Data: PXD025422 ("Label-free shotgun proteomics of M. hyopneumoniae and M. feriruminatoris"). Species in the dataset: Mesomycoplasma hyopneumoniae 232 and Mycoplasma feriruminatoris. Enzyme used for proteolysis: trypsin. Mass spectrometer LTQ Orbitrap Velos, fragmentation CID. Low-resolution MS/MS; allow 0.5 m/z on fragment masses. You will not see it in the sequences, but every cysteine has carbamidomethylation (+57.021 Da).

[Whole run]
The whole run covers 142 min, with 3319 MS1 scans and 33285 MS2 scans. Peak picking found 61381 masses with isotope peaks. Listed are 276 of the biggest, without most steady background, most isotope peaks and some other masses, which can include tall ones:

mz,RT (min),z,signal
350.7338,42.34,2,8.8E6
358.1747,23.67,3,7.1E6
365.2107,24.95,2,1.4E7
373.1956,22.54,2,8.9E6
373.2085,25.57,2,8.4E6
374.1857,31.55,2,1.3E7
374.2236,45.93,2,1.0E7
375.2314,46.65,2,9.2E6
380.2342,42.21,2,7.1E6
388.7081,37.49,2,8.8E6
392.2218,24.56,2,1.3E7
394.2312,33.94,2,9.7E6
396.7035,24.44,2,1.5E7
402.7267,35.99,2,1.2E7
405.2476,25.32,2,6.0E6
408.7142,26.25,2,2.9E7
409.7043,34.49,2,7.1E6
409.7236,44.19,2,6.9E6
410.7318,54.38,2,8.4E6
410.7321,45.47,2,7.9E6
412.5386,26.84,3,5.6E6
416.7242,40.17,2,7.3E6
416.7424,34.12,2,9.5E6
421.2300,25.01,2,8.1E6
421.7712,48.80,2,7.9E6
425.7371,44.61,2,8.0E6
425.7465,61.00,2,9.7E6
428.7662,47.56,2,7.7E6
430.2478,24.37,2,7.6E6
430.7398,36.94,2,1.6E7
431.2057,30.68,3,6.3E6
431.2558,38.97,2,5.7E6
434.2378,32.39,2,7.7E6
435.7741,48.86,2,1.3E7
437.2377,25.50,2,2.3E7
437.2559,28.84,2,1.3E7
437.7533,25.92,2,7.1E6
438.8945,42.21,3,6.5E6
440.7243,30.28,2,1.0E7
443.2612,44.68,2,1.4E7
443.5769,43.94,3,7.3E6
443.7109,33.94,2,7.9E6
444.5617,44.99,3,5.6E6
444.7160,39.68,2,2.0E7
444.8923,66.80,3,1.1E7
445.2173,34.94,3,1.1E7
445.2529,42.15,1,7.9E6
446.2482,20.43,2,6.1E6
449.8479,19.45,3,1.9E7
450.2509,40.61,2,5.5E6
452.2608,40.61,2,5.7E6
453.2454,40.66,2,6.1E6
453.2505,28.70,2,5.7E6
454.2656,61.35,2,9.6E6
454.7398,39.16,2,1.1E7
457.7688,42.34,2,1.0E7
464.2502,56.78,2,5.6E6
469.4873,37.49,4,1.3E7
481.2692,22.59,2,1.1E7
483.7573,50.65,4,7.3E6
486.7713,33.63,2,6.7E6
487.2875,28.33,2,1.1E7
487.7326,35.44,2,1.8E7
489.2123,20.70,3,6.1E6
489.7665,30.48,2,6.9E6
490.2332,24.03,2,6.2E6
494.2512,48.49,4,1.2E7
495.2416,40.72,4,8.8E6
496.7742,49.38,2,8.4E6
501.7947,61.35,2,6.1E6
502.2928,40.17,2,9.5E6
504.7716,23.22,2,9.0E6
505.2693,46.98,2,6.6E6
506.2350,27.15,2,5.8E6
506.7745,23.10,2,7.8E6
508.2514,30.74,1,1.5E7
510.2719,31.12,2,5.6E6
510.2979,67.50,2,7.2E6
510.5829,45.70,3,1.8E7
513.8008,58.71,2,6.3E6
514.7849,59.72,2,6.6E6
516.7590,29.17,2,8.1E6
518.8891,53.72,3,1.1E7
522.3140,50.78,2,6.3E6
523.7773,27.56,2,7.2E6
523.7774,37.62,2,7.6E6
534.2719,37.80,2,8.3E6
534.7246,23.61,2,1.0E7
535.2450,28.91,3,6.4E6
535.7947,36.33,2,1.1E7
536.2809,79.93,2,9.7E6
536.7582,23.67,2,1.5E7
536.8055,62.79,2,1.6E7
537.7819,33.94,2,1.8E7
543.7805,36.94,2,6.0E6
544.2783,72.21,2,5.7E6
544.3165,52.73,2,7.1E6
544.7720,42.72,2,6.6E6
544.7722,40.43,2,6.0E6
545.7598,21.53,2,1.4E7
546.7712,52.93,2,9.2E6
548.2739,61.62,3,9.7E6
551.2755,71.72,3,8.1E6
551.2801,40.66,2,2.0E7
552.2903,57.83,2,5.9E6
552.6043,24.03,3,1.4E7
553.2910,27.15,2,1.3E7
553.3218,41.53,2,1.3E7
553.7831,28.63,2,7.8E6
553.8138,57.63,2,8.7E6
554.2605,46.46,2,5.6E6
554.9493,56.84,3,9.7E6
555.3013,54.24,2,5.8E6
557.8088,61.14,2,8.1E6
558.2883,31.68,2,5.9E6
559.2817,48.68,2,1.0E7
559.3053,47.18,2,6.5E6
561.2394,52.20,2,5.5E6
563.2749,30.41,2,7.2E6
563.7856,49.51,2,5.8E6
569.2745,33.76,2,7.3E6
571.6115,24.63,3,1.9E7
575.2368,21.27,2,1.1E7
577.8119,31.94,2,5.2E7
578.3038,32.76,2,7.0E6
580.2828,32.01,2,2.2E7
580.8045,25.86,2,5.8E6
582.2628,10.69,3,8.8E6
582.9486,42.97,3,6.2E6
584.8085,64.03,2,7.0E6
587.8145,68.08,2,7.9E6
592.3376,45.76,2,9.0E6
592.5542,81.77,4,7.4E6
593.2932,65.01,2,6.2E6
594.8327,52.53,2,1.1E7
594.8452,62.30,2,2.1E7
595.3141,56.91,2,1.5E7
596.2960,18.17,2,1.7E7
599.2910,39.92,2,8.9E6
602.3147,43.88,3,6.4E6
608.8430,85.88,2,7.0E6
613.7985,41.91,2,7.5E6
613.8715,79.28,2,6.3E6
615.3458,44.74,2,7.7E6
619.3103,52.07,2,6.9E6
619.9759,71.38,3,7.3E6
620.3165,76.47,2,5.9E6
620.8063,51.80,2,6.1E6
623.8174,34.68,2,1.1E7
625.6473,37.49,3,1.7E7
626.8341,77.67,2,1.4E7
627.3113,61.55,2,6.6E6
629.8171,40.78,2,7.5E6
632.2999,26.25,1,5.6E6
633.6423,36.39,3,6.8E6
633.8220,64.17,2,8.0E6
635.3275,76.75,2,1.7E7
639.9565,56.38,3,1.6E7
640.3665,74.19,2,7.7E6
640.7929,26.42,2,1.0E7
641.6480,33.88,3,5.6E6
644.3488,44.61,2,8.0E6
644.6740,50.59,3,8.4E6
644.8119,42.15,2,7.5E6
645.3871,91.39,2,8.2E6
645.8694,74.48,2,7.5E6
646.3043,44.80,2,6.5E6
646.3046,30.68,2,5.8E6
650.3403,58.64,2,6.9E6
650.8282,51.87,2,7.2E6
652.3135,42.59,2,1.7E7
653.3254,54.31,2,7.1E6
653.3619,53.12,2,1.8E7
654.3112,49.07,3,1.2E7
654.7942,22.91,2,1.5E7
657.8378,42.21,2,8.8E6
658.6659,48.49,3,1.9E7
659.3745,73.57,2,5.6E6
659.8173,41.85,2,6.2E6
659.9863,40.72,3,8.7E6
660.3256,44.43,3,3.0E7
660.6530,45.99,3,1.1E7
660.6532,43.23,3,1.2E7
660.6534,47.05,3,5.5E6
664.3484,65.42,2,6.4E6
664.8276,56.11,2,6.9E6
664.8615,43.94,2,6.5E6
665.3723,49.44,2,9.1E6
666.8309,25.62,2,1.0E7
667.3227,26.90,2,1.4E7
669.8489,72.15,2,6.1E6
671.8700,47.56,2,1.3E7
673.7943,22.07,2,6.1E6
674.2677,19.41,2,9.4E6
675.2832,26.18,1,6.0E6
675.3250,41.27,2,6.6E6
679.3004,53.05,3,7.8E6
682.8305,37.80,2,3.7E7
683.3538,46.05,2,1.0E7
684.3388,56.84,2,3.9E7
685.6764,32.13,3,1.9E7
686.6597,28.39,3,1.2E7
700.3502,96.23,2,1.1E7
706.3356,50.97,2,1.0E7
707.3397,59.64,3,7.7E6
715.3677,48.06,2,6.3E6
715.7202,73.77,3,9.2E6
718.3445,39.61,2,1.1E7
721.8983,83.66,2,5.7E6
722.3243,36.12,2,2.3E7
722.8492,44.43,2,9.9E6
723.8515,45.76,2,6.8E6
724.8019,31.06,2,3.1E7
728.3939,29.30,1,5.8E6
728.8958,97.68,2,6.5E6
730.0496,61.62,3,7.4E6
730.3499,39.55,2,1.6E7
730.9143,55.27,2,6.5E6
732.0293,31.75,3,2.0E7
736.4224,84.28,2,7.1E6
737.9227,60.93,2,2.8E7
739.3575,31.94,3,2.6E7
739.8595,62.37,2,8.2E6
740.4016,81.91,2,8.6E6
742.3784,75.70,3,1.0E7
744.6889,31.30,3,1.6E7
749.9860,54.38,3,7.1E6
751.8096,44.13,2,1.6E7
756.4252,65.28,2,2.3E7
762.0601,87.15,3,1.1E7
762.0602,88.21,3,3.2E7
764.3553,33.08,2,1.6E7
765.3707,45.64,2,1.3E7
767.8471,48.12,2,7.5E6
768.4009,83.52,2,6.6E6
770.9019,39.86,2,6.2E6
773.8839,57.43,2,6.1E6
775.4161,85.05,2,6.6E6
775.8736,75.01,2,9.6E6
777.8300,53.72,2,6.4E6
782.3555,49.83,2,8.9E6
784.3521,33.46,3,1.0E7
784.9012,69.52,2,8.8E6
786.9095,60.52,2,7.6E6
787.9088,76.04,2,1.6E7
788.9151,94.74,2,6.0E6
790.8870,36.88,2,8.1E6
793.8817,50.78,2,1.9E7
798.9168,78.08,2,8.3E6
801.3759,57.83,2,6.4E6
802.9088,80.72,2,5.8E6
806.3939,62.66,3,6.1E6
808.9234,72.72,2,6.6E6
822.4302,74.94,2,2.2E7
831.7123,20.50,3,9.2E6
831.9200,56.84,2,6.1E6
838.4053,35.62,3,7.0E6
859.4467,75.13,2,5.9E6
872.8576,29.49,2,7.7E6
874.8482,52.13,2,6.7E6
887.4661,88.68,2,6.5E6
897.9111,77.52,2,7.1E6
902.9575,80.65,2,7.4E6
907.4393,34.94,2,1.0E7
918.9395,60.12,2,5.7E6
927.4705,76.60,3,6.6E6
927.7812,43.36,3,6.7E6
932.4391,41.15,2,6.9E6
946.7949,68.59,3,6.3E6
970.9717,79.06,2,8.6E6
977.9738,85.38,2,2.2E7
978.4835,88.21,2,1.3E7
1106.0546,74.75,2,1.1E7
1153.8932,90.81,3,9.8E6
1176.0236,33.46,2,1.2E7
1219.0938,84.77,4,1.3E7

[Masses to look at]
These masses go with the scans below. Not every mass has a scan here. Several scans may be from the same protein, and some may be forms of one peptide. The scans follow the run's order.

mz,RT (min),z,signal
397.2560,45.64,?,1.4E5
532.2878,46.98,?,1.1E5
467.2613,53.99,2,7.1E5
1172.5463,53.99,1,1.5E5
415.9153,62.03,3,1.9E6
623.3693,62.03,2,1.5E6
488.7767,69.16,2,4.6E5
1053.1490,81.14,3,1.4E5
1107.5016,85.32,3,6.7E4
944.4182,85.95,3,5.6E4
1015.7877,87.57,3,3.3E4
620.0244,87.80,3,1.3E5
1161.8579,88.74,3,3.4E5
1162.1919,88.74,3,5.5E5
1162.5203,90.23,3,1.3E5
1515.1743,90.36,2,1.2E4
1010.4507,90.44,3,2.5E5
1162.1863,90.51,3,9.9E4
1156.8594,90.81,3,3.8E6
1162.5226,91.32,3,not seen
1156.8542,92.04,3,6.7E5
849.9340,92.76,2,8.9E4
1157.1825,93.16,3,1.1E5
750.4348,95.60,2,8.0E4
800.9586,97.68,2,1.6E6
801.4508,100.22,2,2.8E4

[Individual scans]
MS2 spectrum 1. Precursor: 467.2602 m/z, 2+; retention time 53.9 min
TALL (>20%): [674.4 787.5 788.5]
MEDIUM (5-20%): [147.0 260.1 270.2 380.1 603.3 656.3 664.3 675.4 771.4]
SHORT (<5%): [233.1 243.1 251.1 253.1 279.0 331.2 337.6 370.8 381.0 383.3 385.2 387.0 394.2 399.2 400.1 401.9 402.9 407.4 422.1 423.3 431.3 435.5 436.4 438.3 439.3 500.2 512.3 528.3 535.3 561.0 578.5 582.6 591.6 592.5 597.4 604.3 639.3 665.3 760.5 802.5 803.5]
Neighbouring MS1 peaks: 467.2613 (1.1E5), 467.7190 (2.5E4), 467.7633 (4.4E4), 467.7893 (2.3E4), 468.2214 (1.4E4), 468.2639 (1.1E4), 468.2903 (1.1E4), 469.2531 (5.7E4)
Assignments:
147.0  y1+ +Q
260.1  y2+ +L
331.2  y3+ +A
664.3  y6+ +EGF
270.2  b2+ +IR
399.2  b3+ +E
603.3  b5+ +GF
674.4  b6+ +A
787.5  b7+ +L
394.2  b7++
243.1  y2-NH3+
253.1  b2-NH3+
656.3  b6-H2O+
604.3  b5+ isotope
665.3  y6+ isotope
675.4  b6+ isotope
788.5  b7+ isotope
Match: IREGFALQ
Assignment confidence: high

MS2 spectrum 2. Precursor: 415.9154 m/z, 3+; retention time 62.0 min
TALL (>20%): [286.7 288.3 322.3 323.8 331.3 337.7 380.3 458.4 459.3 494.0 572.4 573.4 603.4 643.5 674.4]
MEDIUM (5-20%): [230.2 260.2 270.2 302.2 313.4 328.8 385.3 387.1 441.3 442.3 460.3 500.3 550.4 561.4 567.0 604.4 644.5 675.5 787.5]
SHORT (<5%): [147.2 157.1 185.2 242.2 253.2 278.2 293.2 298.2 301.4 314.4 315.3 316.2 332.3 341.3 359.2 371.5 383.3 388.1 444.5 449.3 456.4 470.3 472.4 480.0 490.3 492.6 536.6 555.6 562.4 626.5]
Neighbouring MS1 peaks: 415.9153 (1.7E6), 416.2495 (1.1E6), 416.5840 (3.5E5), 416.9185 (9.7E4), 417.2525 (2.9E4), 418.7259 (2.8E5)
Relative to scan 1, this peptide measures about 312.22 Da heavier. Shared peaks include scan 1's b2+, b5+, b6+ and b7+. Moved by the same mass, divided by the ion's charge: that scan's b7++ to 550.4 (b10++ here), y1+ to 459.3 (y4+ here), y2+ to 572.4 (y5+ here), y3+ to 643.5 (y6+ here).
Assignments:
147.2  y1+ +K
260.2  y2+ +L
331.3  y3+ +A
459.3  y4+ +Q
572.4  y5+ +L
286.7  y5++
643.5  y6+ +A
322.3  y6++
567.0  y10++
270.2  b2+ +IR
456.4  b4+ +EG
603.4  b5+ +F
302.2  b5++
674.4  b6+ +A
337.7  b6++
787.5  b7+ +L
458.4  b8++ +Q
494.0  b9++ +A
550.4  b10++ +L
441.3  y4-H2O+
442.3  y4-NH3+
253.2  b2-NH3+
328.8  b6-H2O++
385.3  b7-H2O++
460.3  y4+ isotope
573.4  y5+ isotope
604.4  b5+ isotope
644.5  y6+ isotope
675.5  b6+ isotope
Match: IREGFALQALK
Assignment confidence: high

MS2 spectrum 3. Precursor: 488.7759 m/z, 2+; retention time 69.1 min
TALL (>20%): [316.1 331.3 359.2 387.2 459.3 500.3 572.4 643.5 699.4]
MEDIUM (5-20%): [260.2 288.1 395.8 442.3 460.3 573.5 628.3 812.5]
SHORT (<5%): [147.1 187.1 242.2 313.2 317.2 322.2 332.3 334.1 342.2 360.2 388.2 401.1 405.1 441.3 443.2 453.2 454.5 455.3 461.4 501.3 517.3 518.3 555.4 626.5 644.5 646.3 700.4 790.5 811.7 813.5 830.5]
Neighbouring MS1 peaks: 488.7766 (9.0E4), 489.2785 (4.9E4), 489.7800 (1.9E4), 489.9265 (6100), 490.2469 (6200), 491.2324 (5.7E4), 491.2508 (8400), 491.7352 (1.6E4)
Compared with scan 2, this peptide measures about 269.19 Da lighter. The peaks in common include that scan's y1+, y2+, y3+, y4+, y5+ and y6+. Shifted by that mass: scan 2's b5+ to 334.1 (b3+ here).
Assignments:
147.1  y1+ +K
260.2  y2+ +L
331.3  y3+ +A
459.3  y4+ +Q
572.4  y5+ +L
643.5  y6+ +A
790.5  y7+ +F
395.8  y7++
334.1  b3+ +EGF
646.3  b6+ +ALQ
441.3  y4-H2O+
442.3  y4-NH3+
555.4  y5-NH3+
626.5  y6-NH3+
316.1  b3-H2O+
387.2  b4-H2O+
500.3  b5-H2O+
628.3  b6-H2O+
699.4  b7-H2O+
812.5  b8-H2O+
388.2  b4-H2O+ isotope
443.2  y4-NH3+ isotope
460.3  y4+ isotope
573.5  y5+ isotope
644.5  y6+ isotope
Match: EGFALQALK
Assignment confidence: high

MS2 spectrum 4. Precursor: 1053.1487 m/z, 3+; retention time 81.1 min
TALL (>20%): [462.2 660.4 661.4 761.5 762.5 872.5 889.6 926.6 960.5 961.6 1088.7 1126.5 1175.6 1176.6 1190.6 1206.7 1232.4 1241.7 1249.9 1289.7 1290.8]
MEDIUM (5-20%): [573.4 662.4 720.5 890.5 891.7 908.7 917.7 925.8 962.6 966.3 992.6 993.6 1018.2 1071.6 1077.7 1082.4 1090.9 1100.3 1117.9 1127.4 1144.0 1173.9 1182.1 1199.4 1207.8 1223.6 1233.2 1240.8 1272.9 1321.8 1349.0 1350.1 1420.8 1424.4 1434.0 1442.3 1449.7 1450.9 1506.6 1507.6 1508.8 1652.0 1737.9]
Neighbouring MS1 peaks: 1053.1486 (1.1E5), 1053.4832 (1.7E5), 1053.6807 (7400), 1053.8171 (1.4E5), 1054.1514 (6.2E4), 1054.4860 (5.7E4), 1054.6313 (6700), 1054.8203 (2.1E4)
Assignments:
462.2  y3+ +WEK
660.4  y5+ +PT
761.5  y6+ +T
889.6  y7+ +Q
960.5  y8+ +A
1088.7  y9+ +Q
1175.6  y10+ +S
1289.7  y11+ +N
1420.8  y12+ +M
573.4  b5+
720.5  b6+ +F
1077.7  b9+ +GNW
1206.7  b10+ +E
1449.7  b12+ +NE
1737.9  b15+ +NSS
1199.4  b21++
1249.9  b22++ +T
1349.0  b24++ +PT
872.5  y7-NH3+
1071.6  y9-NH3+
1182.1  y20-H2O++
1240.8  b22-H2O++
661.4  y5+ isotope
762.5  y6+ isotope
890.5  y7+ isotope
961.6  y8+ isotope
1176.6  y10+ isotope
1207.8  b10+ isotope
1290.8  y11+ isotope
1450.9  b12+ isotope
Match: KPTVFFGNWENENSSMNSQAQTPTWEK
Assignment confidence: high

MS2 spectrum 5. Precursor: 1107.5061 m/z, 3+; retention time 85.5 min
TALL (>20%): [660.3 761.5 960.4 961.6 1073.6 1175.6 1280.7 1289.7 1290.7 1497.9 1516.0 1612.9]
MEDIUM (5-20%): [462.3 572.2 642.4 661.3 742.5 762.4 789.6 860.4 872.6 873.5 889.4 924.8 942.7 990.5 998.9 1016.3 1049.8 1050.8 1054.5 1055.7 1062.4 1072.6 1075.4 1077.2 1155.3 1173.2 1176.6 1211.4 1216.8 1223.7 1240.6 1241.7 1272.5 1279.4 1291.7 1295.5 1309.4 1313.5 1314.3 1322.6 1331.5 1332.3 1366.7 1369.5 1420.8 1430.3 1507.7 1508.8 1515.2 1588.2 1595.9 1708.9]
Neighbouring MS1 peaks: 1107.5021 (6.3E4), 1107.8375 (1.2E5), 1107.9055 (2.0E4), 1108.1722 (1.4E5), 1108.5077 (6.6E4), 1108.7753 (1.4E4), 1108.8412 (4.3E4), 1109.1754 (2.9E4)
Compared with scan 4, this peptide measures about 163.07 Da heavier. Recurring here: scan 4's y3+, y5+, y6+, y7+, y8+, y10+, y11+ and y12+. Moved by the same mass, divided by the ion's charge: scan 4's b9+ to 1240.6 (b10+ here), b10+ to 1369.5 (b11+ here), b12+ to 1612.9 (b13+ here), b21++ to 1280.7 (b22++ here), b22++ to 1331.5 (b23++ here).
Assignments:
462.3  y3+ +WEK
660.3  y5+ +PT
761.5  y6+ +T
889.4  y7+ +Q
960.4  y8+ +A
1175.6  y10+ +SQ
1289.7  y11+ +N
1420.8  y12+ +M
1507.7  y13+ +S
1708.9  y15+ +NS
1366.7  y23++
1515.2  y26++ +PTV
1054.5  b9+
1240.6  b10+ +W
1369.5  b11+ +E
742.5  b12++ +N
1612.9  b13+ +E
1073.6  b18++
1216.8  b21++ +SQA
1280.7  b22++ +Q
1331.5  b23++ +T
1430.3  b25++ +PT
1588.2  b27++ +WE
642.4  y5-H2O+
572.2  b5-NH3+
1223.7  b10-NH3+
661.3  y5+ isotope
762.4  y6+ isotope
1055.7  b9+ isotope
1176.6  y10+ isotope
1290.7  y11+ isotope
Match: YKPTVFFGNWENENSSMNSQAQTPTWEK
Assignment confidence: high

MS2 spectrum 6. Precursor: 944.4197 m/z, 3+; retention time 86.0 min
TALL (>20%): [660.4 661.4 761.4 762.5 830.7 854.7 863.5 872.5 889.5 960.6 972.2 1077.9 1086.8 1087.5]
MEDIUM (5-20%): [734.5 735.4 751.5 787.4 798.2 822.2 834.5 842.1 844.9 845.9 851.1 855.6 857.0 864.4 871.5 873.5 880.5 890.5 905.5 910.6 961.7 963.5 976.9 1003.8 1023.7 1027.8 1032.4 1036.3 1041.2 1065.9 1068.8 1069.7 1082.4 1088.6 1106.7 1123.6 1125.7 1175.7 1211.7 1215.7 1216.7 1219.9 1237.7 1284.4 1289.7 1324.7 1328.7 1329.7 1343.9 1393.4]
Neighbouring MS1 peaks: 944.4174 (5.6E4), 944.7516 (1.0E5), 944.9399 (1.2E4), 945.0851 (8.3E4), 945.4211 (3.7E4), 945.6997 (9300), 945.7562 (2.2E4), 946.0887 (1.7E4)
Relative to scan 4, the neutral mass is about 326.19 Da lighter. The peaks in common include scan 4's y5+, y6+, y7+, y8+, y9+, y10+ and y11+. Moved by the same mass, divided by the ion's charge: scan 4's b9+ to 751.5 (b6+ here), b10+ to 880.5 (b7+ here), b12+ to 1123.6 (b9+ here), b22++ to 1086.8 (b19++ here).
Assignments:
660.4  y5+
761.4  y6+ +T
889.5  y7+ +Q
960.6  y8+ +A
1088.6  y9+ +Q
1175.7  y10+ +S
1289.7  y11+ +N
798.2  y14++ +SSM
1041.2  y18++
1219.9  y21++ +GNW
751.5  b6+
880.5  b7+ +E
1123.6  b9+ +NE
1237.7  b10+ +N
1324.7  b11+ +S
872.5  b15++
972.2  b17++ +QA
1086.8  b19++ +QT
871.5  y7-H2O+
661.4  y5+ isotope
762.5  y6+ isotope
890.5  y7+ isotope
961.7  y8+ isotope
Match: VFFGNWENENSSMNSQAQTPTWEK
Assignment confidence: high

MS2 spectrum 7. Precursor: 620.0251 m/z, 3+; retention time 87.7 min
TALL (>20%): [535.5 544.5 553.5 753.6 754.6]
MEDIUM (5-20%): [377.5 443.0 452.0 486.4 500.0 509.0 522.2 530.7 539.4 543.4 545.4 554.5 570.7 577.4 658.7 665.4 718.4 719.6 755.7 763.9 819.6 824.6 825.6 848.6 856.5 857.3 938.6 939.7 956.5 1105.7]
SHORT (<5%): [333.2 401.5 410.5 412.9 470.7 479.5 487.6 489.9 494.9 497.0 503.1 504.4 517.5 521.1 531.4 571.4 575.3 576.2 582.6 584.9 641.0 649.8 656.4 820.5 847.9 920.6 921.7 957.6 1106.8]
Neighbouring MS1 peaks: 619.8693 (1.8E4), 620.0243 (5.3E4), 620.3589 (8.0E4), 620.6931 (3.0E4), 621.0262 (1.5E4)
Assignments:
333.2  y2+ +WK
543.4  y4+ +PL
656.4  y5+ +L
753.6  y6+ +P
377.5  y6++
824.6  y7+ +A
938.6  y8+ +N
718.4  b6+
819.6  b7+ +T
920.6  b8+ +T
1105.7  b10+ +NA
553.5  b10++
658.7  b12++ +PL
763.9  b14++ +PL
856.5  b15++ +W
452.0  b8-H2O++
509.0  b9-H2O++
544.5  b10-H2O++
754.6  y6+ isotope
820.5  b7+ isotope
825.6  y7+ isotope
939.7  y8+ isotope
1106.8  b10+ isotope
Match: TRTFVLTTNAPLPLWK
Assignment confidence: high

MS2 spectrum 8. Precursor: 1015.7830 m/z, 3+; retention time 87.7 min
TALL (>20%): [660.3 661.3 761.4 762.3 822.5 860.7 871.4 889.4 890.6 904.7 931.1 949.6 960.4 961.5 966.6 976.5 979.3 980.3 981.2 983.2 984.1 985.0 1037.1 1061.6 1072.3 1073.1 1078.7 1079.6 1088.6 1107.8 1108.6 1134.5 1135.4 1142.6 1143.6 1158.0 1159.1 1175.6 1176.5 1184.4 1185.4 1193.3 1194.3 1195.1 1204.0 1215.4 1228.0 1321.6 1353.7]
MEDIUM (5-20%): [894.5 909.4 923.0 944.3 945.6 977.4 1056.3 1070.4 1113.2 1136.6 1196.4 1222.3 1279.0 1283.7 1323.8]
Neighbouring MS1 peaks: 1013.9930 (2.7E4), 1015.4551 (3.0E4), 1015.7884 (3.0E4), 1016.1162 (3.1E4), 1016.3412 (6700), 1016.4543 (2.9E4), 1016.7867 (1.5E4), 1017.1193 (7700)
Relative to scan 4, the neutral mass is about 112.10 Da lighter. The peaks in common include scan 4's y5+, y6+, y7+, y8+, y9+ and y10+.
Assignments:
660.3  y5+
761.4  y6+ +T
889.4  y7+ +Q
960.4  y8+ +A
1088.6  y9+ +Q
1175.6  y10+ +S
1228.0  y21++
949.6  b8+
1321.6  b11+ +ENE
979.3  b17++
871.4  y7-H2O+
1283.7  b23-H2O++
1078.7  b19++ or b9+
661.3  y5+ isotope
961.5  y8+ isotope
Match: PTVFFGNWENENSSM[+15.9949]NSQAQTPTWEK
Assignment confidence: fairly high

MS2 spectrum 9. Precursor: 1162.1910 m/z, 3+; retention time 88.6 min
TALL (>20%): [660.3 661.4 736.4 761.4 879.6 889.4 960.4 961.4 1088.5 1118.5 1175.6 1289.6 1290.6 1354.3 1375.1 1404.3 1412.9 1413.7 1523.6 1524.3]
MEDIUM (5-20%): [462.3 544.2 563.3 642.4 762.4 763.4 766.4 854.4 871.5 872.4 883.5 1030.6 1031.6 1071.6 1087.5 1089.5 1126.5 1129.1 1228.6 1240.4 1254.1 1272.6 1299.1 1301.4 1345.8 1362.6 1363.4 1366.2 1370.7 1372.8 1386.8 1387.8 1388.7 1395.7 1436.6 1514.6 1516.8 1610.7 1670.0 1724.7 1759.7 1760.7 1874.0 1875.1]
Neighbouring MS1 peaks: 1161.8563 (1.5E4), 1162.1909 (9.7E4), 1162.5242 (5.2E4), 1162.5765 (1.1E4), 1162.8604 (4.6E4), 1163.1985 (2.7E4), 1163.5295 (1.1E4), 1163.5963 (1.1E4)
Assignments:
462.3  y3+ +WEK
563.3  y4+ +T
660.3  y5+ +P
761.4  y6+ +T
889.4  y7+ +Q
960.4  y8+ +A
1088.5  y9+ +Q
1175.6  y10+ +S
1289.6  y11+ +N
1436.6  y12+ +M[+15.9949]
1610.7  y14+ +SS
1724.7  y15+ +N
1301.4  y22++
1375.1  y23++ +F
736.4  b6+
883.5  b7+ +F
1030.6  b8+ +F
1087.5  b9+ +G
544.2  b9++
1387.8  b11+ +NW
1516.8  b12+ +E
1362.6  b23++
1670.0  b28++
1071.6  y9-NH3+
1272.6  y11-NH3+
1366.2  y23-H2O++
1370.7  b11-NH3+
1254.1  b21-H2O++
1404.3  b24-H2O++
1523.6  y13+ or y26++
661.4  y5+ isotope
762.4  y6+ isotope
961.4  y8+ isotope
1031.6  b8+ isotope
1089.5  y9+ isotope
1290.6  y11+ isotope
1388.7  b11+ isotope
Match: FYKPTVFFGNWEN[+0.9840]ENSSM[+15.9949]NSQAQTPTWEK
Assignment confidence: low
Alternatives: FYKPTVFFGN[+0.9840]WENENSSM[+15.9949]NSQAQTPTWEK (very low); FYKPTVFFGNWENENSSM[+15.9949]NSQAQTPTWEK via the M+1 peak (very low); FYKPTVFFGNWENEN[+0.9840]SSM[+15.9949]NSQAQTPTWEK (very low)
The extra dalton could be deamidation or an isotope peak.

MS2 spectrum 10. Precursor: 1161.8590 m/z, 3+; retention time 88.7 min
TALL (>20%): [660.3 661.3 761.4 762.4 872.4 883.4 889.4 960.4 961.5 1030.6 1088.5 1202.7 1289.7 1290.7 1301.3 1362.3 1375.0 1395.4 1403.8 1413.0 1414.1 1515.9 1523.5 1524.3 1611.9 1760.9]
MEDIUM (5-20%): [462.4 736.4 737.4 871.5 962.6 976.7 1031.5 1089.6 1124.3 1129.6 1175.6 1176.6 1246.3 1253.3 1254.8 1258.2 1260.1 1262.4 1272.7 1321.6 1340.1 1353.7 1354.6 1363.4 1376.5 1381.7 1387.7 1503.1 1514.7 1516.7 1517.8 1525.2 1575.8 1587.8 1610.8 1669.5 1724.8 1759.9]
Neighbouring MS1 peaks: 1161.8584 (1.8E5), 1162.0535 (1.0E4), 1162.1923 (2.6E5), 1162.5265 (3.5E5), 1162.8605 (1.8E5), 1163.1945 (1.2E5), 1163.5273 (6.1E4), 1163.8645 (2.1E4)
Compared with scan 8, the neutral mass is about 438.23 Da heavier. Recurring here: scan 8's y5+, y6+, y7+, y8+, y9+ and y10+. Shifted by that mass: scan 8's b8+ to 1387.7 (b11+ here), b11+ to 1759.9 (b14+ here).
Assignments:
660.3  y5+
761.4  y6+ +T
889.4  y7+ +Q
960.4  y8+ +A
1088.5  y9+ +Q
1175.6  y10+ +S
1289.7  y11+ +N
1610.8  y14+ +SSM[+15.9949]
1724.8  y15+ +N
1301.3  y22++
1375.0  y23++ +F
736.4  b6+
883.4  b7+ +F
1030.6  b8+ +F
1387.7  b11+ +GNW
1759.9  b14+ +ENE
1262.4  b21++
1362.3  b23++ +AQ
1413.0  b24++ +T
1669.5  b28++
1403.8  b24-H2O++
871.5  y7-H2O+ or b14-H2O++
1523.5  y13+ or y26++
661.3  y5+ isotope
762.4  y6+ isotope
961.5  y8+ isotope
1031.5  b8+ isotope
1089.6  y9+ isotope
1176.6  y10+ isotope
1290.7  y11+ isotope
Match: FYKPTVFFGNWENENSSM[+15.9949]NSQAQTPTWEK
Assignment confidence: high

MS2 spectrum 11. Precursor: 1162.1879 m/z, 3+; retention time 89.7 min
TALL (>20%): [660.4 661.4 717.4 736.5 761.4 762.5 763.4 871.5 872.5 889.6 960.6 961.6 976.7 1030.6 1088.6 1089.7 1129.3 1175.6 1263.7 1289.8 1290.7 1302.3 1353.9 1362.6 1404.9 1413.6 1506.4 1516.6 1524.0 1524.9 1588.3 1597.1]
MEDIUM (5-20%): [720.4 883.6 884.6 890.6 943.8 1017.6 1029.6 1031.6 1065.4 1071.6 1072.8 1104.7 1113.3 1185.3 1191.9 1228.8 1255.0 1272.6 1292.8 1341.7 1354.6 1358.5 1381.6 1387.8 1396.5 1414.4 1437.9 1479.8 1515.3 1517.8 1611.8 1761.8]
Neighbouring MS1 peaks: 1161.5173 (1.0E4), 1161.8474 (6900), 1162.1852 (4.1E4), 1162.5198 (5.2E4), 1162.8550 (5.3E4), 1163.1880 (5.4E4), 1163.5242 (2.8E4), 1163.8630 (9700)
Against scan 10, the neutral mass is about 0.99 Da heavier. Recurring here: scan 10's b11+, b23++, y5+, y6+, y7+, y8+, y9+ and y10+.
Assignments:
660.4  y5+
761.4  y6+ +T
889.6  y7+ +Q
960.6  y8+ +A
1088.6  y9+ +Q
1175.6  y10+ +S
1290.7  y11+ +N[+0.9840]
1437.9  y12+ +M[+15.9949]
1524.9  y13+ +S
1611.8  y14+ +S
1524.0  y26++
736.5  b6+
883.6  b7+ +F
1030.6  b8+ +F
1387.8  b11+ +GNW
1516.6  b12+ +E
1362.6  b23++
1413.6  b24++ +T
1071.6  y9-NH3+
1272.6  y11-H2O+
1289.8  b22-H2O++
871.5  y7-H2O+ or b14-H2O++
661.4  y5+ isotope
762.5  y6+ isotope
890.6  y7+ isotope
961.6  y8+ isotope
1031.6  b8+ isotope
1089.7  y9+ isotope
1517.8  b12+ isotope
Match: FYKPTVFFGNWENENSSM[+15.9949]N[+0.9840]SQAQTPTWEK
Assignment confidence: low
Alternatives: FYKPTVFFGNWENEN[+0.9840]SSM[+15.9949]NSQAQTPTWEK (very low); FYKPTVFFGNWEN[+0.9840]ENSSM[+15.9949]NSQAQTPTWEK (very low); FYKPTVFFGN[+0.9840]WENENSSM[+15.9949]NSQAQTPTWEK (very low)
The site of the modification is ambiguous.

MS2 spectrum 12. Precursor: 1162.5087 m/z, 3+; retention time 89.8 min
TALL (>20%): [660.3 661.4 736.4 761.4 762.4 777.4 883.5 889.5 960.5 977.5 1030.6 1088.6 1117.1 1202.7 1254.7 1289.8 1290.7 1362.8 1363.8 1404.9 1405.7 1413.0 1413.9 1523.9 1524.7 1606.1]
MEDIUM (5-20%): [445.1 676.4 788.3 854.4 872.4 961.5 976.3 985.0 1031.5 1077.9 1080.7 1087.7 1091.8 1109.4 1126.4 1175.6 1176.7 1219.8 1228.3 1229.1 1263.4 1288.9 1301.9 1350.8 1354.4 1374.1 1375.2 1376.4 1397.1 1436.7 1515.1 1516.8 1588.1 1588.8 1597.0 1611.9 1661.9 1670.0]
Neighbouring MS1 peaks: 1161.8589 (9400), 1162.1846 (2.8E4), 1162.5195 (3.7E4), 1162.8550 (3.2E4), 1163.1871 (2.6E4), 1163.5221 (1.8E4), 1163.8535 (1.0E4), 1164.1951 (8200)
Assignments:
660.3  y5+
761.4  y6+ +T
889.5  y7+ +Q
960.5  y8+ +A
1088.6  y9+ +Q
1175.6  y10+ +S
1290.7  y11+ +N[+0.9840]
1524.7  y13+ +SM[+15.9949]
1611.9  y14+ +S
985.0  y17++ +NEN
1523.9  y26++
1588.1  y27++ +K
1670.0  y28++ +Y
736.4  b6+
883.5  b7+ +F
1030.6  b8+ +F
1087.7  b9+ +G
1202.7  b10+ +N[+0.9840]
854.4  y15-H2O++
1254.7  b21-H2O++
1597.0  b27-H2O++
661.4  y5+ isotope
762.4  y6+ isotope
961.5  y8+ isotope
Match: FYKPTVFFGN[+0.9840]WENENSSM[+15.9949]N[+0.9840]SQAQTPTWEK
Assignment confidence: very low
Alternatives: FYKPTVFFGN[+0.9840]WEN[+0.9840]ENSSM[+15.9949]NSQAQTPTWEK (very low); FYKPTVFFGN[+0.9840]WENEN[+0.9840]SSM[+15.9949]NSQAQTPTWEK (very low); FYKPTVFFGNWENEN[+0.9840]SSM[+15.9949]N[+0.9840]SQAQTPTWEK (very low)
The site of the modification is ambiguous.

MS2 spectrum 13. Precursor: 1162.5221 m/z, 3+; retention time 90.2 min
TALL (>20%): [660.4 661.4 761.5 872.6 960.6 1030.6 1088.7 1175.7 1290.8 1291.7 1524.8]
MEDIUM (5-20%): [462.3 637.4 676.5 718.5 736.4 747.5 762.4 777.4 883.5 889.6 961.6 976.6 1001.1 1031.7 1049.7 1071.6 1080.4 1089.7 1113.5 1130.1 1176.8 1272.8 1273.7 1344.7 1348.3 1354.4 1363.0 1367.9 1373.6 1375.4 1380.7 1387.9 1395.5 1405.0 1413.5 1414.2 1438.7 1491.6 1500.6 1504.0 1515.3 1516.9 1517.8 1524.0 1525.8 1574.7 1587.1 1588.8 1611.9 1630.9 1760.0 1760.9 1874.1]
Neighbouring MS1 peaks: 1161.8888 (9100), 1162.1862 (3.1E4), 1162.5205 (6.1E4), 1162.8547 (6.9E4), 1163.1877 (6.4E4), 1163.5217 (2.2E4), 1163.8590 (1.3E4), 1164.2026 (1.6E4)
Assignments:
462.3  y3+ +WEK
660.4  y5+ +PT
761.5  y6+ +T
889.6  y7+ +Q
960.6  y8+ +A
1088.7  y9+ +Q
1175.7  y10+ +S
1290.8  y11+ +N[+0.9840]
1524.8  y13+ +SM[+15.9949]
1611.9  y14+ +S
1049.7  y18++
1375.4  y23++
1524.0  y26++ +PTV
1113.5  y28+++ +YK
637.4  b5+
736.4  b6+ +V
883.5  b7+ +F
1030.6  b8+ +F
1387.9  b11+ +GNW
1516.9  b12+ +E
1630.9  b13+ +N
1760.0  b14+ +E
1874.1  b15+ +N
1363.0  b23++
1413.5  b24++ +T
872.6  y7-NH3+
1071.6  y9-NH3+
1272.8  y11-H2O+
1273.7  y11-NH3+
718.5  b6-H2O+
661.4  y5+ isotope
762.4  y6+ isotope
961.6  y8+ isotope
1031.7  b8+ isotope
1089.7  y9+ isotope
1176.8  y10+ isotope
1291.7  y11+ isotope
1517.8  b12+ isotope
1525.8  y13+ isotope
1760.9  b14+ isotope
Match: FYKPTVFFGNWENENSSM[+15.9949]N[+0.9840]SQAQTPTWEK via the M+1 peak
Assignment confidence: low
Alternatives: FYKPTVFFGNWENEN[+0.9840]SSM[+15.9949]N[+0.9840]SQAQTPTWEK (very low); FYKPTVFFGNWENENSSM[+15.9949]NSQ[+0.9840]AQTPTWEK via the M+1 peak (very low); FYKPTVFFGNWEN[+0.9840]ENSSM[+15.9949]N[+0.9840]SQAQTPTWEK (very low)

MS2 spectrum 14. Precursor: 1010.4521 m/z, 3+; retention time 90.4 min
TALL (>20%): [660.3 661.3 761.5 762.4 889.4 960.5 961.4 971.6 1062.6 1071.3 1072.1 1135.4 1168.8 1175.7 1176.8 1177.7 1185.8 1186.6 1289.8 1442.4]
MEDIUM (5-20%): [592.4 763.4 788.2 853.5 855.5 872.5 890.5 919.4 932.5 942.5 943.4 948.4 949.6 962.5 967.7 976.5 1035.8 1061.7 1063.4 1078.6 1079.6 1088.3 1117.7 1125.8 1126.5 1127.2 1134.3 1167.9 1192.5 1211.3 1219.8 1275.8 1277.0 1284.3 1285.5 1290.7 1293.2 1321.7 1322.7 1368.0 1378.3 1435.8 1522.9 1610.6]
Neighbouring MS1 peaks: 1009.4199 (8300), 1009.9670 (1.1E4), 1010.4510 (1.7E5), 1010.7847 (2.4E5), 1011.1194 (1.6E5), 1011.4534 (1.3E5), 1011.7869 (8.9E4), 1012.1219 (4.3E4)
Compared with scan 8, this peptide measures about 15.99 Da lighter. Shared peaks include that scan's b8+, b11+, y5+, y6+, y7+, y8+ and y10+. Moved by the same mass, divided by the ion's charge: scan 8's b17++ to 971.6, y21++ to 1219.8.
Assignments:
660.3  y5+
761.5  y6+ +T
889.4  y7+ +Q
960.5  y8+ +A
1175.7  y10+ +SQ
1289.8  y11+ +N
976.5  y17++
1134.3  y19++ +WE
1219.8  y21++ +GN
1293.2  y22++ +F
592.4  b5+
949.6  b8+ +GNW
1078.6  b9+ +E
1192.5  b10+ +N
1321.7  b11+ +E
1435.8  b12+ +N
971.6  b17++
1035.8  b18++ +Q
1071.3  b19++ +A
1185.8  b21++ +QT
1442.4  b25++
872.5  y7-NH3+
942.5  y8-H2O+
932.5  b8-NH3+
1176.8  b21-H2O++
1275.8  b23-H2O++
661.3  y5+ isotope
762.4  y6+ isotope
890.5  y7+ isotope
961.4  y8+ isotope
1290.7  y11+ isotope
Match: PTVFFGNWENENSSMNSQAQTPTWEK
Assignment confidence: high

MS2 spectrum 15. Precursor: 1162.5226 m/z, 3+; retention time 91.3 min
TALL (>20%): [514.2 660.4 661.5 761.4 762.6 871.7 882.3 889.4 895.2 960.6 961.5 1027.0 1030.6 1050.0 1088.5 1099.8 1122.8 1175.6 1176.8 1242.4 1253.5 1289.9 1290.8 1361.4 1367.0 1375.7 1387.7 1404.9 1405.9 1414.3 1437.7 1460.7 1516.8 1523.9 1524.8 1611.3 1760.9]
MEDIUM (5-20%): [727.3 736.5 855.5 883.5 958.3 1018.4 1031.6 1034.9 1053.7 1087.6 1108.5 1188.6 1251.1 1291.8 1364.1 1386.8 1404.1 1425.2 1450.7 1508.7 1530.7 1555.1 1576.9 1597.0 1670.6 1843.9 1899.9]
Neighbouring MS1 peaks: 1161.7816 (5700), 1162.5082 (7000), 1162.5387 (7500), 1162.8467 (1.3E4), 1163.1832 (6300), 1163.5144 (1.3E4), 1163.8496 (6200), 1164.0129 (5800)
Assignments:
660.4  y5+
761.4  y6+ +T
889.4  y7+ +Q
960.6  y8+ +A
1088.5  y9+ +Q
1175.6  y10+ +S
1290.8  y11+ +N[+0.9840]
1437.7  y12+ +M[+15.9949]
1524.8  y13+ +S
1523.9  y26++
736.5  b6+
1030.6  b8+ +FF
1087.6  b9+ +G
1387.7  b11+ +NW
1516.8  b12+ +E
871.7  b14-H2O++
1289.9  b22-H2O++
661.5  y5+ isotope
1031.6  b8+ isotope
1176.8  y10+ isotope
1291.8  y11+ isotope
Match: FYKPTVFFGNWENENSSM[+15.9949]N[+0.9840]SQAQTPTWEK via the M+1 peak
Assignment confidence: low
Alternatives: FYKPTVFFGNWEN[+0.9840]ENSSM[+15.9949]N[+0.9840]SQAQTPTWEK (very low); FYKPTVFFGNWENEN[+0.9840]SSM[+15.9949]N[+0.9840]SQAQTPTWEK (very low)

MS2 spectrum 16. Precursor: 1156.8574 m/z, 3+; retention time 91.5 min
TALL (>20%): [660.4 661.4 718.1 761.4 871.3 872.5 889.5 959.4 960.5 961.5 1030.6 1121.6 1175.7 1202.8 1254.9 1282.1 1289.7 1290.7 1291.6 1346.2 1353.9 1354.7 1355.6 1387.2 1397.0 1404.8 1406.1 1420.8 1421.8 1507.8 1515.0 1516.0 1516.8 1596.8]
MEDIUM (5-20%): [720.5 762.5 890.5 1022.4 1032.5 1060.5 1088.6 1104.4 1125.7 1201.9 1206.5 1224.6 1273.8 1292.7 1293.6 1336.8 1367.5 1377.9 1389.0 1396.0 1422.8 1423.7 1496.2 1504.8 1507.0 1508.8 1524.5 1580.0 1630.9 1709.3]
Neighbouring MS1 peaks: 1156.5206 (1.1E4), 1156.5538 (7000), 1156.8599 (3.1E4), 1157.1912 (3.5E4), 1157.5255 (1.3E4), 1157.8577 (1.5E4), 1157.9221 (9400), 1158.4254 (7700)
Assignments:
660.4  y5+
761.4  y6+ +T
889.5  y7+ +Q
960.5  y8+ +A
1088.6  y9+ +Q
1175.7  y10+ +S
1289.7  y11+ +N
1420.8  y12+ +M
1507.8  y13+ +S
1293.6  y22++
1516.0  y26++
1580.0  y27++ +K
1030.6  b8+
1630.9  b13+
1354.7  b23++
661.4  y5+ isotope
762.5  y6+ isotope
890.5  y7+ isotope
961.5  y8+ isotope
1421.8  y12+ isotope
1508.8  y13+ isotope
Match: FYKPTVFFGNWENEN[+0.9840]SSMNSQAQTPTWEK
Assignment confidence: low
Alternatives: FYKPTVFFGNWEN[+0.9840]ENSSMNSQAQTPTWEK (very low); FYKPTVFFGN[+0.9840]WENENSSMNSQAQTPTWEK (very low); FYKPTVFFGNWENENSSMN[+0.9840]SQAQTPTWEK (very low)
The site of the modification is ambiguous.

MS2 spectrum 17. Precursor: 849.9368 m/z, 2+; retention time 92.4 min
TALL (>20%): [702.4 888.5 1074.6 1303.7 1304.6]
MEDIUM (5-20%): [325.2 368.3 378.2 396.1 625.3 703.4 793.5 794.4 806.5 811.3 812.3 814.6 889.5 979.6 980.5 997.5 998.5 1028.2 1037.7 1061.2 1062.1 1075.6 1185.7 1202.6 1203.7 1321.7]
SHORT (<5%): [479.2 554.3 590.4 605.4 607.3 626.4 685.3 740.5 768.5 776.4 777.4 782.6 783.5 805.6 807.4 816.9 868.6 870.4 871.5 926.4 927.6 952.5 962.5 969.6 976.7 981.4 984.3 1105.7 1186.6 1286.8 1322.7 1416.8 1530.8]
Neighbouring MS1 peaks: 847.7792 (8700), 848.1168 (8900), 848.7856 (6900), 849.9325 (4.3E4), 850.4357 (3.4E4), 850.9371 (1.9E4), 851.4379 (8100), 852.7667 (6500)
Assignments:
605.4  y6+
702.4  y7+ +P
888.5  y8+ +W
1074.6  y9+ +W
1202.6  y10+ +Q
1303.7  y11+ +T
1416.8  y12+ +I
1530.8  y13+ +N
814.6  y14++ +P
396.1  b4+
625.3  b6+ +TQ
811.3  b7+ +W
997.5  b8+ +W
1321.7  b11+ +PNI
685.3  y7-NH3+
870.4  y8-H2O+
1185.7  y10-NH3+
479.2  b5-H2O+
607.3  b6-H2O+
793.5  b7-H2O+
794.4  b7-NH3+
979.6  b8-H2O+
980.5  b8-NH3+
368.3  a4+
783.5  a7+
969.6  a8+
378.2  y4+ or b4-H2O+
626.4  b6+ isotope
703.4  y7+ isotope
812.3  b7+ isotope
889.5  y8+ isotope
981.4  b8-NH3+ isotope
998.5  b8+ isotope
1075.6  y9+ isotope
1186.6  y10-NH3+ isotope
1203.7  y10+ isotope
1322.7  b11+ isotope
Match: APNITQWWPNISGSK
Assignment confidence: high

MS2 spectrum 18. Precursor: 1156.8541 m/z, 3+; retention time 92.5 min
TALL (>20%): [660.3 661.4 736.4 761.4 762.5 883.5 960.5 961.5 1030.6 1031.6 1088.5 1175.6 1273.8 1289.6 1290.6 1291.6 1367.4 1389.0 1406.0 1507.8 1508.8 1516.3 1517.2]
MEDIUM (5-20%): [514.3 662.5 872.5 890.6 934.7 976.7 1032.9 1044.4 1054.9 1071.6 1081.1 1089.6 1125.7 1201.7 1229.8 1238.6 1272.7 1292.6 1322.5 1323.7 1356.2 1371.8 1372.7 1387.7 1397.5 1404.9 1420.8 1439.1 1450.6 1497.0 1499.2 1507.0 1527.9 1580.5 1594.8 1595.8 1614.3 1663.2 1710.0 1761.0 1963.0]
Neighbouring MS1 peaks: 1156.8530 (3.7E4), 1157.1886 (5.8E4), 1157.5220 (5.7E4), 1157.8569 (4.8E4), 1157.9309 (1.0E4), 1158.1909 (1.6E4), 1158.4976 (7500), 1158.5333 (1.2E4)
Assignments:
660.3  y5+
761.4  y6+ +T
960.5  y8+ +AQ
1088.5  y9+ +Q
1175.6  y10+ +S
1289.6  y11+ +N
1420.8  y12+ +M
1507.8  y13+ +S
1594.8  y14+ +S
1367.4  y23++
736.4  b6+
883.5  b7+ +F
1030.6  b8+ +F
1201.7  b10+ +GN
1387.7  b11+ +W
1290.6  b22++
872.5  y7-NH3+
1071.6  y9-NH3+
1272.7  y11-NH3+
1125.7  y19-H2O++
661.4  y5+ isotope
961.5  y8+ isotope
1089.6  y9+ isotope
1508.8  y13+ isotope
Match: FYKPTVFFGNWENEN[+0.9840]SSMNSQAQTPTWEK
Assignment confidence: low
Alternatives: FYKPTVFFGNWEN[+0.9840]ENSSMNSQAQTPTWEK (low); FYKPTVFFGN[+0.9840]WENENSSMNSQAQTPTWEK (very low)
The site of the modification is ambiguous.

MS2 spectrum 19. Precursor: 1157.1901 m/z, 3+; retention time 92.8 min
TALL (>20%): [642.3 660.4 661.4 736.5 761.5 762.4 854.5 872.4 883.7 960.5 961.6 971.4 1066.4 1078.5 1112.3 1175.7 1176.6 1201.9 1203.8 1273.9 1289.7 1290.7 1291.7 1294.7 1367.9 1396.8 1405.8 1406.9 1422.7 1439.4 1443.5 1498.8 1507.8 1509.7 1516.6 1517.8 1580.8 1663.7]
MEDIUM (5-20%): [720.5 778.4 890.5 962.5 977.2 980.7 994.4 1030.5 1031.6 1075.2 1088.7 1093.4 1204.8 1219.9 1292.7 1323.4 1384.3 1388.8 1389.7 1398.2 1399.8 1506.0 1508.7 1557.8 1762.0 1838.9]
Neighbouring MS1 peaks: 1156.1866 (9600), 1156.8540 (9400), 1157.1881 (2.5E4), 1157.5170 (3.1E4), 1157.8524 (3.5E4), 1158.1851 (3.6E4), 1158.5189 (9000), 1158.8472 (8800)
Assignments:
660.4  y5+
761.5  y6+ +T
960.5  y8+ +AQ
1088.7  y9+ +Q
1175.7  y10+ +S
1289.7  y11+ +N
1507.8  y13+ +SM
1838.9  y16+ +EN[+0.9840]S
977.2  y17++ +N
1219.9  y21++
736.5  b6+
1030.5  b8+ +FF
1290.7  b22++
642.3  y5-H2O+
1498.8  b12-H2O+
661.4  y5+ isotope
762.4  y6+ isotope
961.6  y8+ isotope
1176.6  y10+ isotope
1508.7  y13+ isotope
Match: FYKPTVFFGNWENEN[+0.9840]SSMNSQAQTPTWEK via the M+1 peak
Assignment confidence: very low
Alternatives: FYKPTVFFGNWEN[+0.9840]ENSSMNSQAQTPTWEK via the M+1 peak (very low); FYKPTVFFGNWENENSSMN[+0.9840]SQAQ[+0.9840]TPTWEK (very low)

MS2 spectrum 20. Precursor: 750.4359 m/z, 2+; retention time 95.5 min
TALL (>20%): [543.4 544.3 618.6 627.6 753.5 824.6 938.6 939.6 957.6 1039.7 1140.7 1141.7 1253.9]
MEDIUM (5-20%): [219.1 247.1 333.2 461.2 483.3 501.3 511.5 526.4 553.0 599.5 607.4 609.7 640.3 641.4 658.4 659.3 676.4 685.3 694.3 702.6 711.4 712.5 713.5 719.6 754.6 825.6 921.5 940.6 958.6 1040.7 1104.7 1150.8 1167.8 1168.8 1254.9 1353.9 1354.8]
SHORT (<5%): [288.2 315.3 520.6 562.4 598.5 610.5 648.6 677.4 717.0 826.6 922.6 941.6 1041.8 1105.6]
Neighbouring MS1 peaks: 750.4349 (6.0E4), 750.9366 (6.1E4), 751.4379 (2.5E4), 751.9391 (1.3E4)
Compared with scan 7, the neutral mass is about 358.20 Da lighter. The peaks in common include scan 7's y2+, y4+, y6+, y7+ and y8+. Shifted by that mass: that scan's b8+ to 562.4 (b5+ here).
Assignments:
333.2  y2+ +WK
543.4  y4+ +PL
753.5  y6+ +PL
824.6  y7+ +A
938.6  y8+ +N
1039.7  y9+ +T
1140.7  y10+ +T
1253.9  y11+ +L
627.6  y11++
247.1  b2+ +FV
562.4  b5+ +LTT
676.4  b6+ +N
957.6  b9+ +APL
1167.8  b11+ +PL
1353.9  b12+ +W
315.3  y2-H2O+
526.4  y4-NH3+
921.5  y8-NH3+
511.5  y9-H2O++
618.6  y11-H2O++
658.4  b6-H2O+
659.3  b6-NH3+
1150.8  b11-NH3+
219.1  a2+
544.3  y4+ isotope
754.6  y6+ isotope
825.6  y7+ isotope
922.6  y8-NH3+ isotope
958.6  b9+ isotope
1040.7  y9+ isotope
1141.7  y10+ isotope
1168.8  b11+ isotope
1254.9  y11+ isotope
1354.8  b12+ isotope
Match: FVLTTNAPLPLWK
Assignment confidence: high

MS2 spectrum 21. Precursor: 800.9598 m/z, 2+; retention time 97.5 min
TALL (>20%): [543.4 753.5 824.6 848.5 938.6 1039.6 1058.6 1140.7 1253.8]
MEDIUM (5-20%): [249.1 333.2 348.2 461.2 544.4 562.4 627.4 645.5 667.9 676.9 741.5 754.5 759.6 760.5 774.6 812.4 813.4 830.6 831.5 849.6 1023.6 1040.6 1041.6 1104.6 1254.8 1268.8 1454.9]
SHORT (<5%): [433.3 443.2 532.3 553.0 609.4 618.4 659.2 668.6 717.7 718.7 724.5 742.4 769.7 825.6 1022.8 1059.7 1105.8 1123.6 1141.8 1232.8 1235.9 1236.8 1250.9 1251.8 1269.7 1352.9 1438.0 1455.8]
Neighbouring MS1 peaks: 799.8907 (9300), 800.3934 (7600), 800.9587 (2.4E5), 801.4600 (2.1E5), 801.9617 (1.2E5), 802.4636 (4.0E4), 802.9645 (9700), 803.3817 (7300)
Compared with scan 20, this peptide measures about 101.05 Da heavier. The peaks in common include that scan's y4+, y6+, y7+, y8+, y9+, y10+, y11+ and y11++. Shifted by that mass: scan 20's b2+ to 348.2 (b3+ here), b9+ to 1058.6 (b10+ here), b11+ to 1268.8 (b12+ here), b12+ to 1454.9 (b13+ here).
Assignments:
333.2  y2+ +WK
543.4  y4+ +PL
753.5  y6+ +PL
824.6  y7+ +A
938.6  y8+ +N
1039.6  y9+ +T
1140.7  y10+ +T
1253.8  y11+ +L
627.4  y11++
1352.9  y12+ +V
676.9  y12++
249.1  b2+ +TF
348.2  b3+ +V
461.2  b4+ +L
562.4  b5+ +T
848.5  b8+ +TNA
1058.6  b10+ +PL
1268.8  b12+ +PL
1454.9  b13+ +W
1123.6  y10-NH3+
1235.9  y11-H2O+
667.9  y12-H2O++
443.2  b4-H2O+
645.5  b6-H2O+
759.6  b7-H2O+
830.6  b8-H2O+
1250.9  b12-H2O+
1251.8  b12-NH3+
433.3  a4+
754.5  y6+ isotope
825.6  y7+ isotope
849.6  b8+ isotope
1059.7  b10+ isotope
1141.8  y10+ isotope
1254.8  y11+ isotope
1269.7  b12+ isotope
1455.8  b13+ isotope
Match: TFVLTTNAPLPLWK
Assignment confidence: high

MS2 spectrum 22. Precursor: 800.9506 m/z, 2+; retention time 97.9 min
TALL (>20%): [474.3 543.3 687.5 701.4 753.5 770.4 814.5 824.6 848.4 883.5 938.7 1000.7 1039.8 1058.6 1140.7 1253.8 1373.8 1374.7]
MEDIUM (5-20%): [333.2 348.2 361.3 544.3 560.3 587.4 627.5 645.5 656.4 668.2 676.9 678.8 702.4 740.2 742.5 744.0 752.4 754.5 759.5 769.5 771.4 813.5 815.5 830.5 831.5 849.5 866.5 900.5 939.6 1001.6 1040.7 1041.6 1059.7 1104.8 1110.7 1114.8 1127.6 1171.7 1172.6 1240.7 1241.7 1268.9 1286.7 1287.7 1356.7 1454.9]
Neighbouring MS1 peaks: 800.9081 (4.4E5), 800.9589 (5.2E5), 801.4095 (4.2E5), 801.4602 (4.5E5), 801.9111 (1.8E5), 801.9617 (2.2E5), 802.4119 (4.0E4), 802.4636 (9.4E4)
Same precursor as scan 21 and at about the same time. Recurring here: that scan's y6+, y7+, y8+, y9+, y10+, y11+, y11++ and y12++.
Assignments:
333.2  y2+ +WK
543.3  y4+ +PL
656.4  y5+ +L
753.5  y6+ +P
824.6  y7+ +A
938.7  y8+ +N
1039.8  y9+ +T
1140.7  y10+ +T
1253.8  y11+ +L
627.5  y11++
676.9  y12++ +V
348.2  b3+ +TFV
848.4  b8+
1058.6  b10+ +PL
1268.9  b12+ +PL
1454.9  b13+ +W
645.5  b6-H2O+
759.5  b7-H2O+
830.5  b8-H2O+
1240.7  a12+
754.5  y6+ isotope
849.5  b8+ isotope
939.6  y8+ isotope
1040.7  y9+ isotope
1059.7  b10+ isotope
Match: TFVLTTNAPLPLWK
Assignment confidence: fairly high

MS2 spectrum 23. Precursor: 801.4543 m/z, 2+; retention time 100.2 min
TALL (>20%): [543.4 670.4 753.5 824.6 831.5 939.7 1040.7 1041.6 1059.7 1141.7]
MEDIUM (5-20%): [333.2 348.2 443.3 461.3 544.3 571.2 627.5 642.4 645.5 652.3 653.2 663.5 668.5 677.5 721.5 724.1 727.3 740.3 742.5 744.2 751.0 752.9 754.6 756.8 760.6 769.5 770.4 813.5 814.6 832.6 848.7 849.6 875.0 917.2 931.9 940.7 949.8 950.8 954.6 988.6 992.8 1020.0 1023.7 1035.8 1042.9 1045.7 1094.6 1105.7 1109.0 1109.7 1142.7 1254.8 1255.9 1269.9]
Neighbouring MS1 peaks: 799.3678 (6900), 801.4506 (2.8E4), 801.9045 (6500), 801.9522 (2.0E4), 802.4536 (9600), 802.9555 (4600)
Compared with scan 21, the neutral mass is about 0.99 Da heavier. Shared peaks include that scan's b3+, b4+, y2+, y4+, y6+ and y7+.
Assignments:
333.2  y2+ +WK
543.4  y4+ +PL
753.5  y6+ +PL
824.6  y7+ +A
939.7  y8+ +N[+0.9840]
1040.7  y9+ +T
1141.7  y10+ +T
1254.8  y11+ +L
677.5  y12++ +V
751.0  y13++ +F
348.2  b3+ +TFV
461.3  b4+ +L
663.5  b6+ +TT
849.6  b8+ +N[+0.9840]A
1059.7  b10+ +PL
1269.9  b12+ +PL
1023.7  y9-NH3+
443.3  b4-H2O+
645.5  b6-H2O+
760.6  b7-H2O+
831.5  b8-H2O+
754.6  y6+ isotope
940.7  y8+ isotope
1142.7  y10+ isotope
1255.9  y11+ isotope
Match: TFVLTTN[+0.9840]APLPLWK
Assignment confidence: high

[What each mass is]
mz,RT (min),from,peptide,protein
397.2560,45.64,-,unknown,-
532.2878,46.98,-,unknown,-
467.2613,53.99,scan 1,IREGFALQ,mhp493
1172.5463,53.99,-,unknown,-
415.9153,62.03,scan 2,IREGFALQALK,mhp493
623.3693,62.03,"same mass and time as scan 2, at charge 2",IREGFALQALK,mhp493
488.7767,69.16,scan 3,EGFALQALK,mhp493
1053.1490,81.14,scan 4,KPTVFFGNWENENSSMNSQAQTPTWEK,mhp493
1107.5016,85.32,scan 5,YKPTVFFGNWENENSSMNSQAQTPTWEK,mhp493
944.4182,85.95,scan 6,VFFGNWENENSSMNSQAQTPTWEK,mhp493
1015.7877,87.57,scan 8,PTVFFGNWENENSSM[+15.9949]NSQAQTPTWEK,mhp493
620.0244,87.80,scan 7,TRTFVLTTNAPLPLWK,mhp493
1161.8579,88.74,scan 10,FYKPTVFFGNWENENSSM[+15.9949]NSQAQTPTWEK,mhp493
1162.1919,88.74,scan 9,FYKPTVFFGNWEN[+0.9840]ENSSM[+15.9949]NSQAQTPTWEK (uncertain),mhp493
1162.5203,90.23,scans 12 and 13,FYKPTVFFGNWENENSSM[+15.9949]N[+0.9840]SQAQTPTWEK via the M+1 peak (uncertain),"mhp493, if the peptide is right"
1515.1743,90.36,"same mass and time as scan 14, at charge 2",PTVFFGNWENENSSMNSQAQTPTWEK,mhp493
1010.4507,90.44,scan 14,PTVFFGNWENENSSMNSQAQTPTWEK,mhp493
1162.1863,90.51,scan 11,FYKPTVFFGNWENENSSM[+15.9949]N[+0.9840]SQAQTPTWEK (site uncertain),mhp493
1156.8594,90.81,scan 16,FYKPTVFFGNWENEN[+0.9840]SSMNSQAQTPTWEK (site uncertain),mhp493
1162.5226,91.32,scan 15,FYKPTVFFGNWENENSSM[+15.9949]N[+0.9840]SQAQTPTWEK via the M+1 peak (uncertain),"mhp493, if the peptide is right"
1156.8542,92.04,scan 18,FYKPTVFFGNWENEN[+0.9840]SSMNSQAQTPTWEK (site uncertain),mhp493
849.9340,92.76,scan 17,APNITQWWPNISGSK,mhp493
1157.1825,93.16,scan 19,FYKPTVFFGNWENEN[+0.9840]SSMNSQAQTPTWEK via the M+1 peak (only a guess),"mhp493, if the peptide is right"
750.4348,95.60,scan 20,FVLTTNAPLPLWK,mhp493
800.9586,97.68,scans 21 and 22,TFVLTTNAPLPLWK,mhp493
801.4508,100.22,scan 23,TFVLTTN[+0.9840]APLPLWK,mhp493

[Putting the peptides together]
- Scans 1, 2, 3, 4, 5, 6, 7, 8, 9, 10, 11, 14, 16, 17, 18, 20, 21, 22 and 23: 12 peptides of Uncharacterized protein (mhp493, Q600G2, Mesomycoplasma hyopneumoniae). These scans cover residues 1661-1675, 1678-1717 and 1724-1739 of its 1879 residues. Scans 12, 13, 15 and 19 may belong here too.